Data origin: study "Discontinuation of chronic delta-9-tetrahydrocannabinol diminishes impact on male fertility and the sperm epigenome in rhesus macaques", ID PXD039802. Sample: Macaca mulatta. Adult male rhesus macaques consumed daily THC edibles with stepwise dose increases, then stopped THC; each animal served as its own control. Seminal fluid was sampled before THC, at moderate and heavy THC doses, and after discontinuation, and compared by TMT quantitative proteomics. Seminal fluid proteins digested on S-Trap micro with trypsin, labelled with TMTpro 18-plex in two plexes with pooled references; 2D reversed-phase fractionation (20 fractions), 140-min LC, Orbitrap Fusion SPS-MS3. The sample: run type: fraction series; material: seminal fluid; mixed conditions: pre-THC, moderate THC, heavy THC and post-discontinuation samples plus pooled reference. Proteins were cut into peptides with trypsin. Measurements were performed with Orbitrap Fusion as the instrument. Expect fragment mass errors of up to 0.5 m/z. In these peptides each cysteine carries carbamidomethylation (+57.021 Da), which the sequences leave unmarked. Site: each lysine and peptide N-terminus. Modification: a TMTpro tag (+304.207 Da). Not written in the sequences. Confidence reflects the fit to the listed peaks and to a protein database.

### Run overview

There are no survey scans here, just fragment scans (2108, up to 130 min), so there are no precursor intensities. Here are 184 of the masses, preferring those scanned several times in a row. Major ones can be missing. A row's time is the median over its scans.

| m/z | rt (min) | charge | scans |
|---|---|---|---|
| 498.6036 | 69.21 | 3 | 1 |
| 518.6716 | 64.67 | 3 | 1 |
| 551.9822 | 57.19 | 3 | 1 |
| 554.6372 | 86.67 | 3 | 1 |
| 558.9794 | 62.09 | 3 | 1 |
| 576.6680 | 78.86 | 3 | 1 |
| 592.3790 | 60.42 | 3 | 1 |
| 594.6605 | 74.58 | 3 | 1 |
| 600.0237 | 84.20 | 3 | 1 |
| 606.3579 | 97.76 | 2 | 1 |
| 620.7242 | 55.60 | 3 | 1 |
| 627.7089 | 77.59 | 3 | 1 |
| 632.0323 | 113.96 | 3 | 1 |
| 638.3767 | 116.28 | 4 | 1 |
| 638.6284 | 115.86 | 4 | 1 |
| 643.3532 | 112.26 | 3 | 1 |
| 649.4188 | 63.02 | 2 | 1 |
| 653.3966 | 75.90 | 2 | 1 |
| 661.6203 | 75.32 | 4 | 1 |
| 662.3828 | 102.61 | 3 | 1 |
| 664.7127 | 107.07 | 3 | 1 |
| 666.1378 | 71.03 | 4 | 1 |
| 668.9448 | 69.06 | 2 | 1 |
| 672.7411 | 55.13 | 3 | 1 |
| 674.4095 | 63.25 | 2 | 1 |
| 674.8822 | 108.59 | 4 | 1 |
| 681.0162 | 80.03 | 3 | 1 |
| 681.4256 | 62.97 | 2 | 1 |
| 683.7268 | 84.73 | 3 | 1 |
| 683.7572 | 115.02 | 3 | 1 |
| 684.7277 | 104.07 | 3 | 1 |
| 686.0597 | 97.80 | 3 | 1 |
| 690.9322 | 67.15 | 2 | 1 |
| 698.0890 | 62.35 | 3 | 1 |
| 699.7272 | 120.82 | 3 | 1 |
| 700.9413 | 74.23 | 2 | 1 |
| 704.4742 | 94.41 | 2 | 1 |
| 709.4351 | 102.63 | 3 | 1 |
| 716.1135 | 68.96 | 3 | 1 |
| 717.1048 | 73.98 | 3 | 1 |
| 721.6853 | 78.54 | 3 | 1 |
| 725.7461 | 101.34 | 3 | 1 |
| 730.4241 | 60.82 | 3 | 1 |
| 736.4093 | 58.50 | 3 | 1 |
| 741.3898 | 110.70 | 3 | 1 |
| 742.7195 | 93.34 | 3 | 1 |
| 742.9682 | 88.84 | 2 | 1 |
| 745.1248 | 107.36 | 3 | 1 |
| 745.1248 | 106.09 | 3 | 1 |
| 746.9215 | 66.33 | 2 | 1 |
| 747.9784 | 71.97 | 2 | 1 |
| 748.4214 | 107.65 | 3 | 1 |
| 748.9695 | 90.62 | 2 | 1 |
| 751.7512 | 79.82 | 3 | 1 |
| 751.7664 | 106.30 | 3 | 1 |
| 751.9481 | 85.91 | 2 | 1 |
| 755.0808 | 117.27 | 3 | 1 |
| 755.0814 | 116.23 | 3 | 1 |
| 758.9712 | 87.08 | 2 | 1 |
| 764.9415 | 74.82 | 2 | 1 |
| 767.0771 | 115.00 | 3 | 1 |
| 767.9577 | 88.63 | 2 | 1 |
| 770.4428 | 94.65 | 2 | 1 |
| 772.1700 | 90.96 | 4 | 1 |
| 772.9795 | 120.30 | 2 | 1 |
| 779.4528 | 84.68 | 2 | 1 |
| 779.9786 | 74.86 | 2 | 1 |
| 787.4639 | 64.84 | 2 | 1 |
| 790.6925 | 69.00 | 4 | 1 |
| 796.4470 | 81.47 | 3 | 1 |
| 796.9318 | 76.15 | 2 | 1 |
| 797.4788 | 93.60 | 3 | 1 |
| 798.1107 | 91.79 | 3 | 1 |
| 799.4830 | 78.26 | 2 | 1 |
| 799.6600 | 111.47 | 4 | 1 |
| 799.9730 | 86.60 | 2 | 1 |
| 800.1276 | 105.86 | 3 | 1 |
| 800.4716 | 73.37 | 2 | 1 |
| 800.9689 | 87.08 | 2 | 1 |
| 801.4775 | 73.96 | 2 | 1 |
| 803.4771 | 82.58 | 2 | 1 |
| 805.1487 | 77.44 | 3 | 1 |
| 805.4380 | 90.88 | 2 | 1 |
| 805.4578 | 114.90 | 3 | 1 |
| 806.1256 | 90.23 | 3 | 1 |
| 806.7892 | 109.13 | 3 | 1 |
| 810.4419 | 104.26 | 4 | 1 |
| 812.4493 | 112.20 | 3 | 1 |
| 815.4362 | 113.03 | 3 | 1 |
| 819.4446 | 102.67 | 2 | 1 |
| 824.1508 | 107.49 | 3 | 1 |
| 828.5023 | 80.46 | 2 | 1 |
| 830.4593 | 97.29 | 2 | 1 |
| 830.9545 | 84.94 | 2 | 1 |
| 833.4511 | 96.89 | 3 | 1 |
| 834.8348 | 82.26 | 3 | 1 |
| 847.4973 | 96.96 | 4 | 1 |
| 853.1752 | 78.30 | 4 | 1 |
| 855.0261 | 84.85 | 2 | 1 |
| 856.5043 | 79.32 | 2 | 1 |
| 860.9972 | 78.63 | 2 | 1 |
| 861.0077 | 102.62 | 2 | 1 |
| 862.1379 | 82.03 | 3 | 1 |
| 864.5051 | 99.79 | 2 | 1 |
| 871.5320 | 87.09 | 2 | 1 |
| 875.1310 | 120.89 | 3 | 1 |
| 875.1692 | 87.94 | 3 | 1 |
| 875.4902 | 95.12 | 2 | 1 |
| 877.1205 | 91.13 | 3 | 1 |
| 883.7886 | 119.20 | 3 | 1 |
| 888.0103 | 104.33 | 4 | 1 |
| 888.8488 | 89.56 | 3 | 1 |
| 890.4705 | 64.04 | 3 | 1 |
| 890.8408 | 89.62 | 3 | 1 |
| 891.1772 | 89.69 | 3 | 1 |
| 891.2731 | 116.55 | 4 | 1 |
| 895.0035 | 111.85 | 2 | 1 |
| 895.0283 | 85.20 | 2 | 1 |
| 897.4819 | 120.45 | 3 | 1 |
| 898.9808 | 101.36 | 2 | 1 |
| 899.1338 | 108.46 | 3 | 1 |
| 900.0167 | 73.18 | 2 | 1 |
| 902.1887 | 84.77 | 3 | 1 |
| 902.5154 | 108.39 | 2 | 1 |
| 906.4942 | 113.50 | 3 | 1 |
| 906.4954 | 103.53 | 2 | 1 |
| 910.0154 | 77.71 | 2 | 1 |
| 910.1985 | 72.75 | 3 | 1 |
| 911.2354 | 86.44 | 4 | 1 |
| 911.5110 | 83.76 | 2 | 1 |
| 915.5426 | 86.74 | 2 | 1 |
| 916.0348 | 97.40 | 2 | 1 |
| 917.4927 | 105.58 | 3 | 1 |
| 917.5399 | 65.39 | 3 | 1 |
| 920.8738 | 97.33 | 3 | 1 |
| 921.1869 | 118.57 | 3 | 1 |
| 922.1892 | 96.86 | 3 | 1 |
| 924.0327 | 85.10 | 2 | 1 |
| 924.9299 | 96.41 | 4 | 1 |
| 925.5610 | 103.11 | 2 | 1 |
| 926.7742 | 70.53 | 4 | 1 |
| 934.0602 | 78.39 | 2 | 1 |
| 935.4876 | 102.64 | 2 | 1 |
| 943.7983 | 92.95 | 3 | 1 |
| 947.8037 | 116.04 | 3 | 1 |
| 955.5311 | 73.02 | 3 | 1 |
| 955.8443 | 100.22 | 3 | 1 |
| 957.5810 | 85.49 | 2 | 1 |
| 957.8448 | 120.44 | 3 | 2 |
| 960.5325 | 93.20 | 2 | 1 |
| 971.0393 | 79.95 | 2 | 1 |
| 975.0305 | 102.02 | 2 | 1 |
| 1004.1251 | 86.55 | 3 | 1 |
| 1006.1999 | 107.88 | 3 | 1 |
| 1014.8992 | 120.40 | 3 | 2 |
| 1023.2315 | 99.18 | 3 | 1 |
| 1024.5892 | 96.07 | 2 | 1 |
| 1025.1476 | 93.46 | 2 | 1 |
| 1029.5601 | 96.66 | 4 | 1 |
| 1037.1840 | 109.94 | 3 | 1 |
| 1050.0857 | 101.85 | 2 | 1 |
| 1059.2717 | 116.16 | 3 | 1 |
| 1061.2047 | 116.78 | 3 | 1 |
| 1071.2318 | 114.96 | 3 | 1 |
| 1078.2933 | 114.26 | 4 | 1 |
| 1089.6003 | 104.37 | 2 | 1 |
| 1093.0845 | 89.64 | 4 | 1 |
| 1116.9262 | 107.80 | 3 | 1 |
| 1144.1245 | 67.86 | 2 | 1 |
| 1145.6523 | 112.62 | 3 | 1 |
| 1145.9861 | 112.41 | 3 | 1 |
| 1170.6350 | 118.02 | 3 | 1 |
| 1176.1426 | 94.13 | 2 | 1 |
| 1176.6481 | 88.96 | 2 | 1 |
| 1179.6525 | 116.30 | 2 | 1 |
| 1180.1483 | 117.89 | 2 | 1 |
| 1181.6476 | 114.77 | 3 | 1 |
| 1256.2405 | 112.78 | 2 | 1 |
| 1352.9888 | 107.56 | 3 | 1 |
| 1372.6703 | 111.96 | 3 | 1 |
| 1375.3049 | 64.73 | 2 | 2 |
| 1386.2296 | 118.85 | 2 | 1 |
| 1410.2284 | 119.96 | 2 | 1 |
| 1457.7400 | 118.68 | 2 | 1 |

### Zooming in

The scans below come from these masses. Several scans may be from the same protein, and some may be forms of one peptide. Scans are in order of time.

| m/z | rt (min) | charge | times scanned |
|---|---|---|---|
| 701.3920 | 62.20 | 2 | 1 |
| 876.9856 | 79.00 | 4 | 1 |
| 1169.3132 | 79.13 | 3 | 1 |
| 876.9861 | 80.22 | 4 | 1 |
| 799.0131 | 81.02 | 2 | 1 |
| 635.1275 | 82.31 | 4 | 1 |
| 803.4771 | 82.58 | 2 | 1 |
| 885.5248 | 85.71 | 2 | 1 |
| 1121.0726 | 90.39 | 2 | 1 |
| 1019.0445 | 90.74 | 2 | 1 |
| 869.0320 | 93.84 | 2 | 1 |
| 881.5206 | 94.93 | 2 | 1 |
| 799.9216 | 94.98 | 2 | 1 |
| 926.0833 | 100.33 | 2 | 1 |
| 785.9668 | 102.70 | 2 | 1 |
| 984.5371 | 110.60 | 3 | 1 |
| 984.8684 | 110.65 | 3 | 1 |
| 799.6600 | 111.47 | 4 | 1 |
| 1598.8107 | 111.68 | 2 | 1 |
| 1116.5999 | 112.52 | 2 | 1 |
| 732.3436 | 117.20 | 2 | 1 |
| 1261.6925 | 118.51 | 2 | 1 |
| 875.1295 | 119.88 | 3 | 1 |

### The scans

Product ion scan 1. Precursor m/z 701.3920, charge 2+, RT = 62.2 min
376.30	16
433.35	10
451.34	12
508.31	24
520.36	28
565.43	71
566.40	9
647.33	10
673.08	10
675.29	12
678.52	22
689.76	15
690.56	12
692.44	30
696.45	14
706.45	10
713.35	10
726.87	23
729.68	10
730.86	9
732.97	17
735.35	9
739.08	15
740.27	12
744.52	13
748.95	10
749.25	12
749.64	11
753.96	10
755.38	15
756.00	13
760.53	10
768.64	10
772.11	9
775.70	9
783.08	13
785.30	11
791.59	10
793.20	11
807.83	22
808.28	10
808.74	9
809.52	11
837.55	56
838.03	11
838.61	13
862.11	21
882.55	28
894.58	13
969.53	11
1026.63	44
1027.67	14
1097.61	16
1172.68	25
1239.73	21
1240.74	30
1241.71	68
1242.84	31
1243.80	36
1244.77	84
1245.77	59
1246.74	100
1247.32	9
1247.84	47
Peak annotations: b1+ 376.30; b2+ 433.35; y1+ 451.34; y2+ 508.31; b3+ 520.36; y3+ 565.43; y3+ iso1 566.40; prec-H2O++ 692.44; y4+ 696.45; b4+ 706.45; a5+ 809.52; b5+ 837.55; y5+ 882.55; b6+ 894.58; y6+ 969.53; y7+ 1026.63; y7+ iso1 1027.67
Sequences that fit:
* AGSWMGGK [99%]

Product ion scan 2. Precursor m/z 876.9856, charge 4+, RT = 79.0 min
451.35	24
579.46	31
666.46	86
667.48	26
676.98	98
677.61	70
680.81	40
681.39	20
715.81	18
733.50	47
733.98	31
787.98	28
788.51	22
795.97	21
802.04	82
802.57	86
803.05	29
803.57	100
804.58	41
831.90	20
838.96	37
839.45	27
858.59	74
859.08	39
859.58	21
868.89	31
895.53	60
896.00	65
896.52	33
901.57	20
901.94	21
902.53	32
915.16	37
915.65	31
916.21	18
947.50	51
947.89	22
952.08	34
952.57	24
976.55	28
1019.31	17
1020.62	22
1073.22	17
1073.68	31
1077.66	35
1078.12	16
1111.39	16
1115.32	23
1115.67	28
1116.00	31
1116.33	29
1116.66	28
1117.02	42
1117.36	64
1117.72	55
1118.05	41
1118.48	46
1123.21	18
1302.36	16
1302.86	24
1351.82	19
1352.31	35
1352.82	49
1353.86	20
Peak annotations: y1+ 451.35; y2+ 579.46; y3+ 666.46; y3+ iso1 667.48; b6++ 676.98; y15+++ or y9++ 680.81; b7++ 733.50; y4+ 803.57; y4+ iso1 804.58; y12++ 838.96; b9++ 858.59; y13++ 895.53; y5+ 902.53; b10++ 915.16; b19+++ 947.50; y14++ 952.08; b20+++ 976.55; b21+++ 1019.31; y15++ 1020.62; b13++ 1073.22; b17++ 1302.36; b18++ 1351.82; b6+ 1352.82; b6+ iso1 1353.86
Sequences that fit:
* KLQCVDLHIISNDVCAQVHSQK [99%]

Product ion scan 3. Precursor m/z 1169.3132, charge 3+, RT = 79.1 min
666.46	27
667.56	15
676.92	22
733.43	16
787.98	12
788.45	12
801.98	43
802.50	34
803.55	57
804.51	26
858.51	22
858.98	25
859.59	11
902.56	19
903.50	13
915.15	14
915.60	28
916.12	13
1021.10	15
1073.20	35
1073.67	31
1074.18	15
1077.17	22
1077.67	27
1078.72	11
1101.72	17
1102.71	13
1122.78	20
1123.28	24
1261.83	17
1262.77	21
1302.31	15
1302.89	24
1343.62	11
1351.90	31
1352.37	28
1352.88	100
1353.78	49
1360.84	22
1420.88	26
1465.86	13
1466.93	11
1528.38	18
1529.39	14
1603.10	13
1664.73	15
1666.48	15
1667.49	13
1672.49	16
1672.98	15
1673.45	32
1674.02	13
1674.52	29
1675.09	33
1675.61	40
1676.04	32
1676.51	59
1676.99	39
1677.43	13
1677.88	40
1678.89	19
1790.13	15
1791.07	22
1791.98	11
Peak annotations: y3+ 666.46; y3+ iso1 667.56; b6++ 676.92; b7++ 733.43; b8++ 801.98; y4+ 803.55; y4+ iso1 804.51; b9++ 858.51; y5+ 902.56; y5+ iso1 903.50; b10++ 915.15; y15++ 1021.10; b13++ 1073.67; y16++ 1077.67; y7+ 1101.72; y7+ iso1 1102.71; b14++ 1123.28; y8+ 1261.83; b17++ 1302.89; b18++ 1352.37; b6+ 1352.88; b6+ iso1 1353.78; y9+ 1360.84; b19++ 1420.88; b7+ 1465.86; b7+ iso1 1466.93; b21++ 1528.38; b8+ 1603.10; y13+ 1791.07; y13+ iso1 1791.98
Sequences that fit:
* KLQCVDLHIISN(deam)DVCAQVHSQK [35%]
* KLQCVDLHIISNDVCAQVHSQK picked at isotope +1 [30%]
* KLQCVDLHIISNDVCAQ(deam)VHSQK [20%]

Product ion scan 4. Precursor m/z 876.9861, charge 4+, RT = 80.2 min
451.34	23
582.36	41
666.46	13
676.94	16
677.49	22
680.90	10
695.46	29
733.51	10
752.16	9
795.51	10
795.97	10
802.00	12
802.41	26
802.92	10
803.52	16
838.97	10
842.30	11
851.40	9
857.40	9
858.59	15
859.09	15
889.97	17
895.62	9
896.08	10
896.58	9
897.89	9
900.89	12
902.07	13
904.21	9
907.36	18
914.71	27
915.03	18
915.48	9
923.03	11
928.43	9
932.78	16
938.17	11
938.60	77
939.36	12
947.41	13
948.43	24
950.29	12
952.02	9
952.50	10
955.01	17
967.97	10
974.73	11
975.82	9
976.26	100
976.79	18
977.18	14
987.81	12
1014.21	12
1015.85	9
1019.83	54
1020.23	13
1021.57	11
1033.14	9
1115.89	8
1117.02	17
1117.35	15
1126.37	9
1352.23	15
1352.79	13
Same precursor as scan 2. Shared peaks include that scan's b9++, b10++, b20+++, y1+, y3+, y12++, y13++ and y14++.
Peak annotations: y1+ 451.34; y3+ 666.46; b6++ 676.94; y15+++ or y9++ 680.90; b7++ 733.51; y11++ 795.51; b8++ 802.00; y12++ 838.97; b9++ 858.59; y13++ 895.62; b10++ 915.03; y14++ 952.02; b20+++ 976.26; b12++ 1015.85; b6+ 1352.79
Sequences that fit:
* KLQCVDLHIISNDVCAQVHSQK [99%]

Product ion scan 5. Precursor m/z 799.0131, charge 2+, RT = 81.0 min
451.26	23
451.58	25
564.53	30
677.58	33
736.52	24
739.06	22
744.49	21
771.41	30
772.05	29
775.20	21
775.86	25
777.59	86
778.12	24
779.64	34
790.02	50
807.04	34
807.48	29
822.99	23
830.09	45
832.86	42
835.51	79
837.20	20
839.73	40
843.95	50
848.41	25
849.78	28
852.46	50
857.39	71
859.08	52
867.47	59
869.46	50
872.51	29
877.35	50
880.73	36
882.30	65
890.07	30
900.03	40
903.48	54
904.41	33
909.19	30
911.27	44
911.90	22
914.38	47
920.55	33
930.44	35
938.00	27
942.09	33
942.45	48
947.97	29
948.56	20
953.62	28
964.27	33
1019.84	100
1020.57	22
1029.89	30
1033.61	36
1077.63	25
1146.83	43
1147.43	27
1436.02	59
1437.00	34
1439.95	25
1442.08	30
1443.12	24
Peak annotations: y1+ 451.58; y2+ 564.53; y3+ 677.58; b5+ 736.52; prec-H2O++ 790.02; b6+ 807.48; b7+ 920.55; y7+ 1019.84; b8+ 1033.61; b9+ 1146.83
Sequences that fit:
* SSVGTALLLK [90%]

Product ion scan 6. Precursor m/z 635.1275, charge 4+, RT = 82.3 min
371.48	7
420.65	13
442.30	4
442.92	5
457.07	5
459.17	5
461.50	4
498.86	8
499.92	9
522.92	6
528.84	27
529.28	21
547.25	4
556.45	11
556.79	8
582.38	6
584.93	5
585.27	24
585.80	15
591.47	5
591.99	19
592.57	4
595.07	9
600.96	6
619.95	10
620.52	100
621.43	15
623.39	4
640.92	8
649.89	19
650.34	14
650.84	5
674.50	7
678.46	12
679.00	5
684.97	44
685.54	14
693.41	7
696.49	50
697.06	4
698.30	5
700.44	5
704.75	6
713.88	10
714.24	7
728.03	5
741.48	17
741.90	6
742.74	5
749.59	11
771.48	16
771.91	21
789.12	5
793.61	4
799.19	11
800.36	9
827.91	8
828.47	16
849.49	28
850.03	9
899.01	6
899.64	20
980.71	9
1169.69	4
Peak annotations: b4++ 420.65; b1+ 442.30; y3++ 498.86; b6++ 528.84; y4++ 556.45; b7++ 585.27; y5++ 591.99; y6++ 620.52; b8++ 649.89; b9++ 678.46; y7++ 684.97; b13+++ 696.49; b10++ 713.88; b3+ or y8++ 741.48; b11++ 771.48; y9++ 799.19; b12++ 827.91; y10++ 849.49; y11++ 899.01; b7+ 1169.69
Sequences that fit:
* HWLVTDIEGADLKK [99%]

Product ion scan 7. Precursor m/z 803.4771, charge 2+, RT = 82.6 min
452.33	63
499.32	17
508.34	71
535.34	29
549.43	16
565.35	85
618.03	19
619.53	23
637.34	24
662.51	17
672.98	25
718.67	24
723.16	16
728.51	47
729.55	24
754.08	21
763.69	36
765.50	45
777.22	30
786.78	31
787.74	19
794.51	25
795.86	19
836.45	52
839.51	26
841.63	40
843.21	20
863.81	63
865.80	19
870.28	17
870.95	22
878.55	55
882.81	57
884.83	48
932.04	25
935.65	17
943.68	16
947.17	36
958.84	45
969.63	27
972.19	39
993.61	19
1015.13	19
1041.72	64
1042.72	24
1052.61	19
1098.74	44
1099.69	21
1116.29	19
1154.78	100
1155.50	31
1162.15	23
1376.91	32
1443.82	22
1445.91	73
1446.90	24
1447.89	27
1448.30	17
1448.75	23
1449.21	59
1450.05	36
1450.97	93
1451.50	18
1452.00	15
Peak annotations: b1+ 452.33; y2+ 508.34; b2+ 565.35; y3-H2O+ 619.53; y3+ 637.34; b3+ 728.51; b3+ iso1 729.55; y4+ 765.50; prec-H2O++ 794.51; b4+ 841.63; y5+ 878.55; b5+ 969.63; y6+ 1041.72; y6+ iso1 1042.72; b6+ 1098.74; b6+ iso1 1099.69; y7+ 1154.78; b7+ 1155.50
Sequences that fit:
* FIYLQEGK [99%]

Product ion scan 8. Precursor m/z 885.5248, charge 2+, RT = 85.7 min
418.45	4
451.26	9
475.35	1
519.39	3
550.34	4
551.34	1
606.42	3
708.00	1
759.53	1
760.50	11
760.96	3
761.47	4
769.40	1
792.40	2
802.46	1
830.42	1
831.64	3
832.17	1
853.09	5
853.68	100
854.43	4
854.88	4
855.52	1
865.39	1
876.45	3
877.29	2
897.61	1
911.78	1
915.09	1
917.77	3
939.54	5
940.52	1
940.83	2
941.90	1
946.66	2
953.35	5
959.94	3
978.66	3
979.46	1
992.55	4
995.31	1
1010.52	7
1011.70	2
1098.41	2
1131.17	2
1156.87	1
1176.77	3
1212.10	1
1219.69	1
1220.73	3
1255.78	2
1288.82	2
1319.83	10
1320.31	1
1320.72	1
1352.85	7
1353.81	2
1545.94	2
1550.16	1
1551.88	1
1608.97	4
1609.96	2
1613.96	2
Peak annotations: b1+ 418.45; y1+ 451.26; b2+ 519.39; y2+ 550.34; y2+ iso1 551.34; b3+ 606.42; y4+ 760.50; y5+ 831.64; b5+ 939.54; b5+ iso1 940.52; y6+ 978.66; b6-H2O+ 992.55; b6+ 1010.52; b6+ iso1 1011.70; b8+ 1220.73; b9+ 1319.83; y9+ 1352.85; y9+ iso1 1353.81
Sequences that fit:
* ITSWM(ox)APIVK [99%]

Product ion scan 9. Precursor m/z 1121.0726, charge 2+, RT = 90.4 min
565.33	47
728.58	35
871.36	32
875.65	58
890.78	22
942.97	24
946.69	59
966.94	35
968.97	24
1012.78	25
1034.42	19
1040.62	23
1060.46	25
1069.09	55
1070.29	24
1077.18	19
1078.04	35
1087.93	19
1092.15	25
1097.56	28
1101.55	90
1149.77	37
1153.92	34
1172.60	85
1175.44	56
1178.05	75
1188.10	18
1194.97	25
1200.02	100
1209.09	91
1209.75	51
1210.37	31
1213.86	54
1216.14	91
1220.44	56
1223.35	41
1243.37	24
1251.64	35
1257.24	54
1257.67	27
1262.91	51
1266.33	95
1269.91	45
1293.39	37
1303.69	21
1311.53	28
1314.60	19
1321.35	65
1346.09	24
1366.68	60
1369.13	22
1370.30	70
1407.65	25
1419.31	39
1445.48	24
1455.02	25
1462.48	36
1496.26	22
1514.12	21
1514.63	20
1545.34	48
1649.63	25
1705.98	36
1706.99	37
Peak annotations: y3+ 565.33; y4+ 728.58; y5+ 875.65; y6+ 946.69; b7+ 1034.42; b10+ 1366.68; y13+ 1705.98; y13+ iso1 1706.99
Sequences that fit:
* ACPGALCNFAFYGGK [90%]

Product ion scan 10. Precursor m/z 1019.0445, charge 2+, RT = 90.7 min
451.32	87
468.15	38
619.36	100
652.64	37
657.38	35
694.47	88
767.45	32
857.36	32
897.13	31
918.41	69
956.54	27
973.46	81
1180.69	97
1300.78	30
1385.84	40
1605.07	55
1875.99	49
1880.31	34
Peak annotations: y1+ 451.32; b1+ 468.15; y3+ 652.64; b3+ 694.47; y4+ 767.45; b4+ 857.36; y7+ 1180.69; b8+ 1385.84
Sequences that fit:
* YLLYYYSDSNK [99%]

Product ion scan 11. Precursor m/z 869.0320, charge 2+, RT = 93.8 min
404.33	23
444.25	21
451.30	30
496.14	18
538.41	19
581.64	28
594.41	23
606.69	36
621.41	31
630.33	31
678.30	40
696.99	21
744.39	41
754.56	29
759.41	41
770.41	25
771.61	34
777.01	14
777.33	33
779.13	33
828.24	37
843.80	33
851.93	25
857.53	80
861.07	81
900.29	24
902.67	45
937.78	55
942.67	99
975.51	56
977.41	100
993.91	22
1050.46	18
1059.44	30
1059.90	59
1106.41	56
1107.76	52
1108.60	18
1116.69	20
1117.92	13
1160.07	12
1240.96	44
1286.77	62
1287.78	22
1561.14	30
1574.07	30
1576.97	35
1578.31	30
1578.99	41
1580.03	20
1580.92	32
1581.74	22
Peak annotations: b1+ 404.33; y1+ 451.30; b3+ 630.33; y3+ 678.30; b4+ 744.39; b6+ 1059.44; y6+ 1107.76; y6+ iso1 1108.60; b8+ 1286.77; b8+ iso1 1287.78
Sequences that fit:
* VLLNWEQVK [50%]
* something unlisted [50%]

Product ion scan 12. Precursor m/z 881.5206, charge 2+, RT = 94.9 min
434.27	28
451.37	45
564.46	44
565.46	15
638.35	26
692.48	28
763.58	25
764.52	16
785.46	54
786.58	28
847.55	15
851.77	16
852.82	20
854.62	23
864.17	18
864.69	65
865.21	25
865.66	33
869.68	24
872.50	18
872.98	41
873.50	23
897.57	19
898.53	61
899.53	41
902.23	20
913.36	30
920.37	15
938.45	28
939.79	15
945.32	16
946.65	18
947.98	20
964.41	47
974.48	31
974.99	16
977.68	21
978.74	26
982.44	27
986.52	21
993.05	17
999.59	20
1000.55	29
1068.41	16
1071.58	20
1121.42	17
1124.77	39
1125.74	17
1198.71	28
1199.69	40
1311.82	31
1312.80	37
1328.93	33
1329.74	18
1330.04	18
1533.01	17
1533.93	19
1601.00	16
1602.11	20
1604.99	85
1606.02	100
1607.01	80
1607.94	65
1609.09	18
Peak annotations: b1+ 434.27; y1+ 451.37; y2+ 564.46; y2+ iso1 565.46; b3+ 638.35; y3+ 692.48; y4+ 763.58; y4+ iso1 764.52; b4+ 785.46; b4+ iso1 786.58; y5-NH3+ 847.55; y5+ 864.69; prec-H2O++ 872.98; b5+ 898.53; b5+ iso1 899.53; y6+ 977.68; b6+ 999.59; y7+ 1124.77; y7+ iso1 1125.74; b8+ 1198.71; b9+ 1311.82; y9+ 1328.93; y9+ iso1 1329.74
Sequences that fit:
* EGFFLTAQLK [99%]

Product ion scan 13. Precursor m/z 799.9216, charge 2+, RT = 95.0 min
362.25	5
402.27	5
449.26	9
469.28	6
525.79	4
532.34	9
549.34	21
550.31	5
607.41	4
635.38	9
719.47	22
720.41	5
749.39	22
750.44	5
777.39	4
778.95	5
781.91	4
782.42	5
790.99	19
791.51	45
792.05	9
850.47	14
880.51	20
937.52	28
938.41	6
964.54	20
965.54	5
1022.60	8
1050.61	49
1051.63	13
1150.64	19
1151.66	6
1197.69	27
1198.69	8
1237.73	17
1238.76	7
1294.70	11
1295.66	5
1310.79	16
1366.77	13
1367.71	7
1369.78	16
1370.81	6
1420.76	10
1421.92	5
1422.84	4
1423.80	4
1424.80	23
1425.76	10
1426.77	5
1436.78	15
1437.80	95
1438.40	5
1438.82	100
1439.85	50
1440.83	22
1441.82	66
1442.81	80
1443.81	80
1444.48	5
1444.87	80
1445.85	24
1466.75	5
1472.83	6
Peak annotations: b1+ 362.25; y3+ 402.27; b2+ 449.26; y4-NH3+ 532.34; y4+ 549.34; y4+ iso1 550.31; a3+ 607.41; b3+ 635.38; y6+ 719.47; y6+ iso1 720.41; b4+ 749.39; b4+ iso1 750.44; prec-H2O++ 790.99; y7+ 850.47; b5+ 880.51; b6+ 937.52; b6+ iso1 938.41; y8+ 964.54; y8+ iso1 965.54; a7+ 1022.60; b7+ 1050.61; b7+ iso1 1051.63; y9+ 1150.64; y9+ iso1 1151.66; b8+ 1197.69; b8+ iso1 1198.69; y10+ 1237.73; y10+ iso1 1238.76; b9+ 1310.79; b10+ 1424.80; b10+ iso1 1425.76
Sequences that fit:
* GSWNMGIFLNR [99%]

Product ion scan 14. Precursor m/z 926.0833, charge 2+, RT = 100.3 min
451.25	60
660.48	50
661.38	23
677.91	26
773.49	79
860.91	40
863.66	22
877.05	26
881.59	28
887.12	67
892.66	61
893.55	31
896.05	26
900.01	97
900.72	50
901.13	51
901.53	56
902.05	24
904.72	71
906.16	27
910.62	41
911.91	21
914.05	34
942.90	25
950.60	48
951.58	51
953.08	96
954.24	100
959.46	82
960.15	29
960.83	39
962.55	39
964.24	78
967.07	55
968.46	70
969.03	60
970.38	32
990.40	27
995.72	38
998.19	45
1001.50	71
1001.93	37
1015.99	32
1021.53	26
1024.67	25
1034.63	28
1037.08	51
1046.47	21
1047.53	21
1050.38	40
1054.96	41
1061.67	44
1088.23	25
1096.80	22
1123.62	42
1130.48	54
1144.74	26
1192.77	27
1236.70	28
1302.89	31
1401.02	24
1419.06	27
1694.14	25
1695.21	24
Peak annotations: y1+ 451.25; b3+ 660.48; b3+ iso1 661.38; b4+ 773.49; y5+ 893.55; b5+ 901.53; y6+ 950.60
Sequences that fit:
* ELLLQGPVFVK [60%]
* something unlisted [40%]

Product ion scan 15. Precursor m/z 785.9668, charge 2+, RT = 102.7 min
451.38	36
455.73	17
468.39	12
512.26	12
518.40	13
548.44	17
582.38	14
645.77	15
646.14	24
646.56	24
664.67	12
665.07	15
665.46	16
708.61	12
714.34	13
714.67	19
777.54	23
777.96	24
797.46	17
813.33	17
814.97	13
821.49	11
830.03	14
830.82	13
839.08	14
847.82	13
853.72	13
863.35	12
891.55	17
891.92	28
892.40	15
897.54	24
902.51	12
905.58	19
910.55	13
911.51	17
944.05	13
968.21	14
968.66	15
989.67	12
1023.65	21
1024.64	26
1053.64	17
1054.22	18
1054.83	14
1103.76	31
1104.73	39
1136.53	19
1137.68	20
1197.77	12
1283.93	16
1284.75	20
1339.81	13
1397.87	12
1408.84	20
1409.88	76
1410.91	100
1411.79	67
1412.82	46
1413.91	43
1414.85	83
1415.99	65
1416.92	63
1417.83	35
Peak annotations: b1+ 468.39; y4+ 548.44; b2+ 582.38; b4+ 797.46; y7+ 902.51; b5+ 910.55; y8+ 989.67; b6+ 1023.65; y9+ 1103.76; b7+ 1136.53; b8+ 1283.93
Sequences that fit:
* YNSQLLLFLR [90%]

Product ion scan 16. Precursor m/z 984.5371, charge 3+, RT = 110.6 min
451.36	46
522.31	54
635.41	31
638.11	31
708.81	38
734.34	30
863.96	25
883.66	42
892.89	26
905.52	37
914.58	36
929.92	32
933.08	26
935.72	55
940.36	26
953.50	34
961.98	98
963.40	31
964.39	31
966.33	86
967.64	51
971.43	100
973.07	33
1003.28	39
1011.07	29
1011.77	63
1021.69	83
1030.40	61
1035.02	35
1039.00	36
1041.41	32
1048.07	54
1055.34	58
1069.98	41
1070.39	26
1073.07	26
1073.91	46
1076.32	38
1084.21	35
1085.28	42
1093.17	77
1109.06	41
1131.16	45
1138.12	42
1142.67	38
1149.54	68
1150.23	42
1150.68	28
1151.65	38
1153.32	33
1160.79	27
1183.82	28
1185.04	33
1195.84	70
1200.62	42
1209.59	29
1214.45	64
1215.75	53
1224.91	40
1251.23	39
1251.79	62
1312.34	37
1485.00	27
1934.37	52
Peak annotations: y1+ 451.36; y2+ 522.31; y3+ 635.41; b13++ 863.96; y5+ 883.66; y13++ 905.52; b14++ 914.58; b15++ 971.43; y6+ 1011.77; b16++ 1035.02; b8+ 1142.67; y17++ 1153.32; b19++ 1215.75; b20++ 1251.23; y10+ 1485.00
Sequences that fit:
* VGADNHMLPLDCVTLQTFLAK [99%]

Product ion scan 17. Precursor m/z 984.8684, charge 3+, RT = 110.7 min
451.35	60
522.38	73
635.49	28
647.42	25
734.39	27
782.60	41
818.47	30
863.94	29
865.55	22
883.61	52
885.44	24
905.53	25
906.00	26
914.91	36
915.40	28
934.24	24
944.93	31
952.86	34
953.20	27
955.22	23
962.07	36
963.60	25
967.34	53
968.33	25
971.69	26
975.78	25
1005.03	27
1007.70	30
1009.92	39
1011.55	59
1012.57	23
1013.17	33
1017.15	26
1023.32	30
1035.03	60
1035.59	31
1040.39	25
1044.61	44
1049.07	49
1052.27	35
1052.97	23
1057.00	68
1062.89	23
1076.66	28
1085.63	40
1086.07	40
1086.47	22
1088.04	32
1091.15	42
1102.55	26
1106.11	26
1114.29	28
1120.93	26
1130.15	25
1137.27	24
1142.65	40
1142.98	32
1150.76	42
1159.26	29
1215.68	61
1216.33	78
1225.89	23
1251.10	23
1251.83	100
Peak annotations: y1+ 451.35; y2+ 522.38; y3+ 635.49; b4+ 647.42; b11++ 734.39; y4+ 782.60; b13++ 863.94; y5-H2O+ 865.55; y5+ 883.61; y13++ or b14-H2O++ 905.53; b14++ 914.91; y14-H2O++ 953.20; y14++ 962.07; y6+ or b7-H2O+ 1011.55; b16++ 1035.03; b17-H2O++ 1076.66; b17++ 1085.63; b8+ 1142.65; b18++ 1159.26; b19++ 1215.68; y8+ 1225.89; b20++ 1251.10
Sequences that fit:
* VGADNHMLPLDCVTLQTFLAK picked at isotope +1 [98%]

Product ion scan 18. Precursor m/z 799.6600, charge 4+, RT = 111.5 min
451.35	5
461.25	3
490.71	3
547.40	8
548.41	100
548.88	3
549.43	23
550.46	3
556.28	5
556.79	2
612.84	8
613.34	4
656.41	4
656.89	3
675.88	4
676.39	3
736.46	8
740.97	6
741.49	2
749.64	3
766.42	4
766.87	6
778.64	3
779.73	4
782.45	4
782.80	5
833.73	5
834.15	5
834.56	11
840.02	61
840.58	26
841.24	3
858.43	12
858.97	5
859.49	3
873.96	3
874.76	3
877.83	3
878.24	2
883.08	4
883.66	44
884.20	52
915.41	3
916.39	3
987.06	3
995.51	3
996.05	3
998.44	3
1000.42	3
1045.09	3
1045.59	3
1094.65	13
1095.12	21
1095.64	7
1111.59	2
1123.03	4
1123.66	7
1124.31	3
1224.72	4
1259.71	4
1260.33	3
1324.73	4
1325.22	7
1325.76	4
Peak annotations: y1+ 451.35; y2+ 548.41; b8++ 612.84; y4+ 736.46; b13++ 858.43; b6+ 998.44; b17++ 1094.65; b7+ 1111.59; b8+ 1224.72
Sequences that fit:
* SQMESMLISGYALNCVVGSQGMPK [90%]

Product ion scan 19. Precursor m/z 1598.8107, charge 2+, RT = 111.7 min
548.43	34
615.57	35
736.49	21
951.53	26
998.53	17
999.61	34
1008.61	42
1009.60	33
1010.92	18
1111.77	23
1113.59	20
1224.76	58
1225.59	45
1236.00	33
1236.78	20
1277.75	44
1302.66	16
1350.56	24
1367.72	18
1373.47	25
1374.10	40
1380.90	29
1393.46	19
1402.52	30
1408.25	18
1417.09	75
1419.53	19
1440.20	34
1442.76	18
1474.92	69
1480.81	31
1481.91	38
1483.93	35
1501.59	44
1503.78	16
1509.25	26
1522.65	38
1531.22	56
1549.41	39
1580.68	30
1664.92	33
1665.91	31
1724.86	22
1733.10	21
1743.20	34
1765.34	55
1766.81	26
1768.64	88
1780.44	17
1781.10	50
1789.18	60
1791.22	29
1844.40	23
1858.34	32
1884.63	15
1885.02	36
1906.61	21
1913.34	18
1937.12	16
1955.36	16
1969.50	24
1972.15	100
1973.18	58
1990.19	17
Peak annotations: y2+ 548.43; y4+ 736.49; y6+ 951.53; b6+ 998.53; y7+ 1008.61; y7+ iso1 1009.60; b7+ 1111.77; b8+ 1224.76; b8+ iso1 1225.59; y11+ 1480.81; a11+ 1503.78; y13+ 1664.92; y13+ iso1 1665.91; y15+ 1885.02; y16+ 1972.15; y16+ iso1 1973.18
Sequences that fit:
* SQMESMLISGYALNCVVGSQGMPK picked at isotope +1 [98%]

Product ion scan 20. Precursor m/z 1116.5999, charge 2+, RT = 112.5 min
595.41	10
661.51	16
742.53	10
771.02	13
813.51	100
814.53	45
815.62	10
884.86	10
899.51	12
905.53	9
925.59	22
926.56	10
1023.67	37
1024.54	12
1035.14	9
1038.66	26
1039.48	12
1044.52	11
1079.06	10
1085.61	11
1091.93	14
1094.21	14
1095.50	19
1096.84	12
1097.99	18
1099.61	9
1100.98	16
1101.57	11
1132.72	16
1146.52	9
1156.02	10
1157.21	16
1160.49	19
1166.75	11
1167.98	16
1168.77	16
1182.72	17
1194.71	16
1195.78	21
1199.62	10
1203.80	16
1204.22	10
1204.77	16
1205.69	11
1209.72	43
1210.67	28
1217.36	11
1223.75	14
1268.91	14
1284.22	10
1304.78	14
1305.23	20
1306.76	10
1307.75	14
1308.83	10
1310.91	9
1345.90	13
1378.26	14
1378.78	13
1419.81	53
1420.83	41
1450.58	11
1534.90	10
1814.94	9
Peak annotations: y6+ 813.51; y6+ iso1 814.53; b5+ 925.59; y7+ 926.56; y8+ 1023.67; y8+ iso1 1024.54; b6+ 1038.66; b6+ iso1 1039.48; y10+ 1194.71; b8+ 1209.72; b8+ iso1 1210.67; b9+ 1306.76; y11+ 1307.75; y11+ iso1 1308.83; y12+ 1378.78; b10+ 1419.81; b10+ iso1 1420.83; y15+ 1814.94
Sequences that fit:
* LECFALGNPIPQINWR [99%]

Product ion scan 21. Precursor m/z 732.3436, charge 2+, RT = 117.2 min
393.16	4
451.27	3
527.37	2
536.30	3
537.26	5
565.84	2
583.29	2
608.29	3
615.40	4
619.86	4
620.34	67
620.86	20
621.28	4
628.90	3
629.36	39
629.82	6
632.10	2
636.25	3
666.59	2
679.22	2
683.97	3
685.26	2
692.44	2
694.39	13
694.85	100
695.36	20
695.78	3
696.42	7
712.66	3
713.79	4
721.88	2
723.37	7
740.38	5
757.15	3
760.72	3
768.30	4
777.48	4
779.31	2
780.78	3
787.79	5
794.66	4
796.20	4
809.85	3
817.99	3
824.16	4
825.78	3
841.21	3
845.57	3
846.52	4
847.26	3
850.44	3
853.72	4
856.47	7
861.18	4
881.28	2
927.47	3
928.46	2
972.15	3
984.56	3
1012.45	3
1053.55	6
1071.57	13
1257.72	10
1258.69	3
Peak annotations: y3+ 393.16; y5+ 537.26; b2+ 583.29; y6+ 608.29; y7+ 768.30; b4+ 856.47; b5+ 927.47; b6+ 984.56; y9+ 1012.45; b7-H2O+ 1053.55; b7+ 1071.57; b8+ 1257.72; b8+ iso1 1258.69
Sequences that fit:
* FMLCAGSWMG [90%]

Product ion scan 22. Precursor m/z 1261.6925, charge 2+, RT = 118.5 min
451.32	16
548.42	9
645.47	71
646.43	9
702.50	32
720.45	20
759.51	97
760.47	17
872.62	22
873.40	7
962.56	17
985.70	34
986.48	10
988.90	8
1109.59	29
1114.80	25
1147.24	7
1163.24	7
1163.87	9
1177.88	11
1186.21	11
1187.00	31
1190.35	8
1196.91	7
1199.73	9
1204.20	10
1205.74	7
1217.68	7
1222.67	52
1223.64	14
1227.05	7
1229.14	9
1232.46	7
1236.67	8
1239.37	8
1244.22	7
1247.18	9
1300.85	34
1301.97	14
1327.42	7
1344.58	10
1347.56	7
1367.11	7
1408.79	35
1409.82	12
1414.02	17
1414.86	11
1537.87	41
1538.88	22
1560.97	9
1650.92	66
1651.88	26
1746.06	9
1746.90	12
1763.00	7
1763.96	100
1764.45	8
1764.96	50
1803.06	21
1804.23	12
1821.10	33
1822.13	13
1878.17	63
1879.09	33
Peak annotations: y1+ 451.32; y2+ 548.42; y3+ 645.47; y3+ iso1 646.43; y4+ 702.50; b4+ 720.45; y5+ 759.51; y5+ iso1 760.47; y6+ 872.62; b6+ 962.56; y7+ 985.70; b7+ 1109.59; y8+ 1114.80; b8-NH3+ 1205.74; b8+ 1222.67; b8+ iso1 1223.64; y9+ 1300.85; y9+ iso1 1301.97; b9+ 1408.79; b9+ iso1 1409.82; y10+ 1414.02; y10+ iso1 1414.86; b10+ 1537.87; b10+ iso1 1538.88; y11+ 1560.97; b11+ 1650.92; b11+ iso1 1651.88; b12-H2O+ 1746.06; b12-NH3+ 1746.90; b12+ 1763.96; y13+ 1803.06; y13+ iso1 1804.23; b13+ 1821.10; b13+ iso1 1822.13; b14+ 1878.17; b14+ iso1 1879.09
Sequences that fit:
* VSNDNQFLWELIGGPPK [99%]

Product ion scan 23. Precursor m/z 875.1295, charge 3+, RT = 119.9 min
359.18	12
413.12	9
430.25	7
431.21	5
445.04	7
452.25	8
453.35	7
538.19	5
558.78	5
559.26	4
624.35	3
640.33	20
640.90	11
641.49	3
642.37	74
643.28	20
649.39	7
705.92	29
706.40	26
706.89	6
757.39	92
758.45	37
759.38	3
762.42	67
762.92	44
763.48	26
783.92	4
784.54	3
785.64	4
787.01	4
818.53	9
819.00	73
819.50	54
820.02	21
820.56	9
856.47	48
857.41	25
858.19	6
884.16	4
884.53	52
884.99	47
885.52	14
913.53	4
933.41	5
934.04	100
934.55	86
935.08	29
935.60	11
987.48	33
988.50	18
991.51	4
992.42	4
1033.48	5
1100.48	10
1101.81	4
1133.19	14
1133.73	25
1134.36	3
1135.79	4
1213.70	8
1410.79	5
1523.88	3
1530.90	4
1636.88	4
Peak annotations: y3+ 359.18; y4-NH3+ 413.12; y4+ 430.25; b1+ 452.25; y6-H2O+ 624.35; y6+ 642.37; y6+ iso1 643.28; b11++ 705.92; y7+ 757.39; y7+ iso1 758.45; b12++ 762.42; y14-H2O++ 787.01; b13++ 819.00; y8+ 856.47; y8+ iso1 857.41; b14++ 884.53; b15++ 934.04; y9+ 987.48; y9+ iso1 988.50; b16++ 991.51; b8+ 1033.48; y10+ 1100.48; b19++ 1133.19; y11+ 1213.70; b11+ 1410.79; b12+ 1523.88; b13+ 1636.88
Sequences that fit:
* FPGAVEGATYILLMVDPDAPSR [99%]

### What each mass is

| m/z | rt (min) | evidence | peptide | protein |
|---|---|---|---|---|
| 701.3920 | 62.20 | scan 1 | AGSWMGGK | KLK3 |
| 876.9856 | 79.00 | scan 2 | KLQCVDLHIISNDVCAQVHSQK | KLK3 |
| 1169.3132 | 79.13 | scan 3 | KLQCVDLHIISN(deam)DVCAQVHSQK (modification uncertain) | KLK3 |
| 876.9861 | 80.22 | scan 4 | KLQCVDLHIISNDVCAQVHSQK | KLK3 |
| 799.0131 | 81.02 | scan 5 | SSVGTALLLK | TFRC |
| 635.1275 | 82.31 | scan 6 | HWLVTDIEGADLKK | PEBP4 |
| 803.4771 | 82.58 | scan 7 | FIYLQEGK | PEBP4 |
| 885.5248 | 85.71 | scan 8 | ITSWM(ox)APIVK | PEBP4 |
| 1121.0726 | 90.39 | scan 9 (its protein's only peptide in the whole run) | ACPGALCNFAFYGGK | SLC44A5 (rests on one peptide) |
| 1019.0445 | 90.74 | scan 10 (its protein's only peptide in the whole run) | YLLYYYSDSNK | IGLV5-74 (rests on one peptide) |
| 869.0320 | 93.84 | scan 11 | VLLNWEQVK (uncertain) | CNTN3, if the peptide is right |
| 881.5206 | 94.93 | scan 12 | EGFFLTAQLK | THBS2 |
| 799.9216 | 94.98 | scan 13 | GSWNMGIFLNR | PEBP4 |
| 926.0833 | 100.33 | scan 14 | ELLLQGPVFVK (uncertain) | CNTN3, if the peptide is right |
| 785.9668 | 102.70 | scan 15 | YNSQLLLFLR | TFRC |
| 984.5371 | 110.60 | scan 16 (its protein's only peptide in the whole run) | VGADNHMLPLDCVTLQTFLAK | Glycogen debranching enzyme (G7MI51) (rests on one peptide) |
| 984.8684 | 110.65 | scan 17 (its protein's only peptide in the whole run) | VGADNHMLPLDCVTLQTFLAK picked at isotope +1 | Glycogen debranching enzyme (G7MI51) (rests on one peptide) |
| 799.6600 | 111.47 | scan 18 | SQMESMLISGYALNCVVGSQGMPK | TCP1 |
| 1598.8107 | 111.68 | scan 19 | SQMESMLISGYALNCVVGSQGMPK picked at isotope +1 | TCP1 |
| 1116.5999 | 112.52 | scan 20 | LECFALGNPIPQINWR | CNTN3 |
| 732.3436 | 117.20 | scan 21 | FMLCAGSWMG | KLK3 |
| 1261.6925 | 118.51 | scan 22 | VSNDNQFLWELIGGPPK | THBS2 |
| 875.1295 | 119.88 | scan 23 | FPGAVEGATYILLMVDPDAPSR | PEBP4 |

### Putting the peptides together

- Scans 1, 2, 3, 4 and 21: 3 peptides of Prostate-specific antigen (KLK3, P33619). These scans cover residues 170-191 and 195-206 of its 261 residues.
- Scans 5 and 15: 2 peptides of Transferrin receptor protein 1 (TFRC, F6UX47). These scans cover residues 419-428 and 614-623 of its 760 residues.
- Scans 6, 7, 8, 13 and 23: 5 peptides of Phosphatidylethanolamine binding protein 4 (PEBP4, F6S0N0). These scans cover residues 71-102, 112-125, 153-160 and 173-183 of its 223 residues.
- Scans 12 and 22: 2 peptides of Thrombospondin-2 (THBS2, A0A5F8A6G6). These scans cover residues 82-91 and 297-313 of its 1172 residues.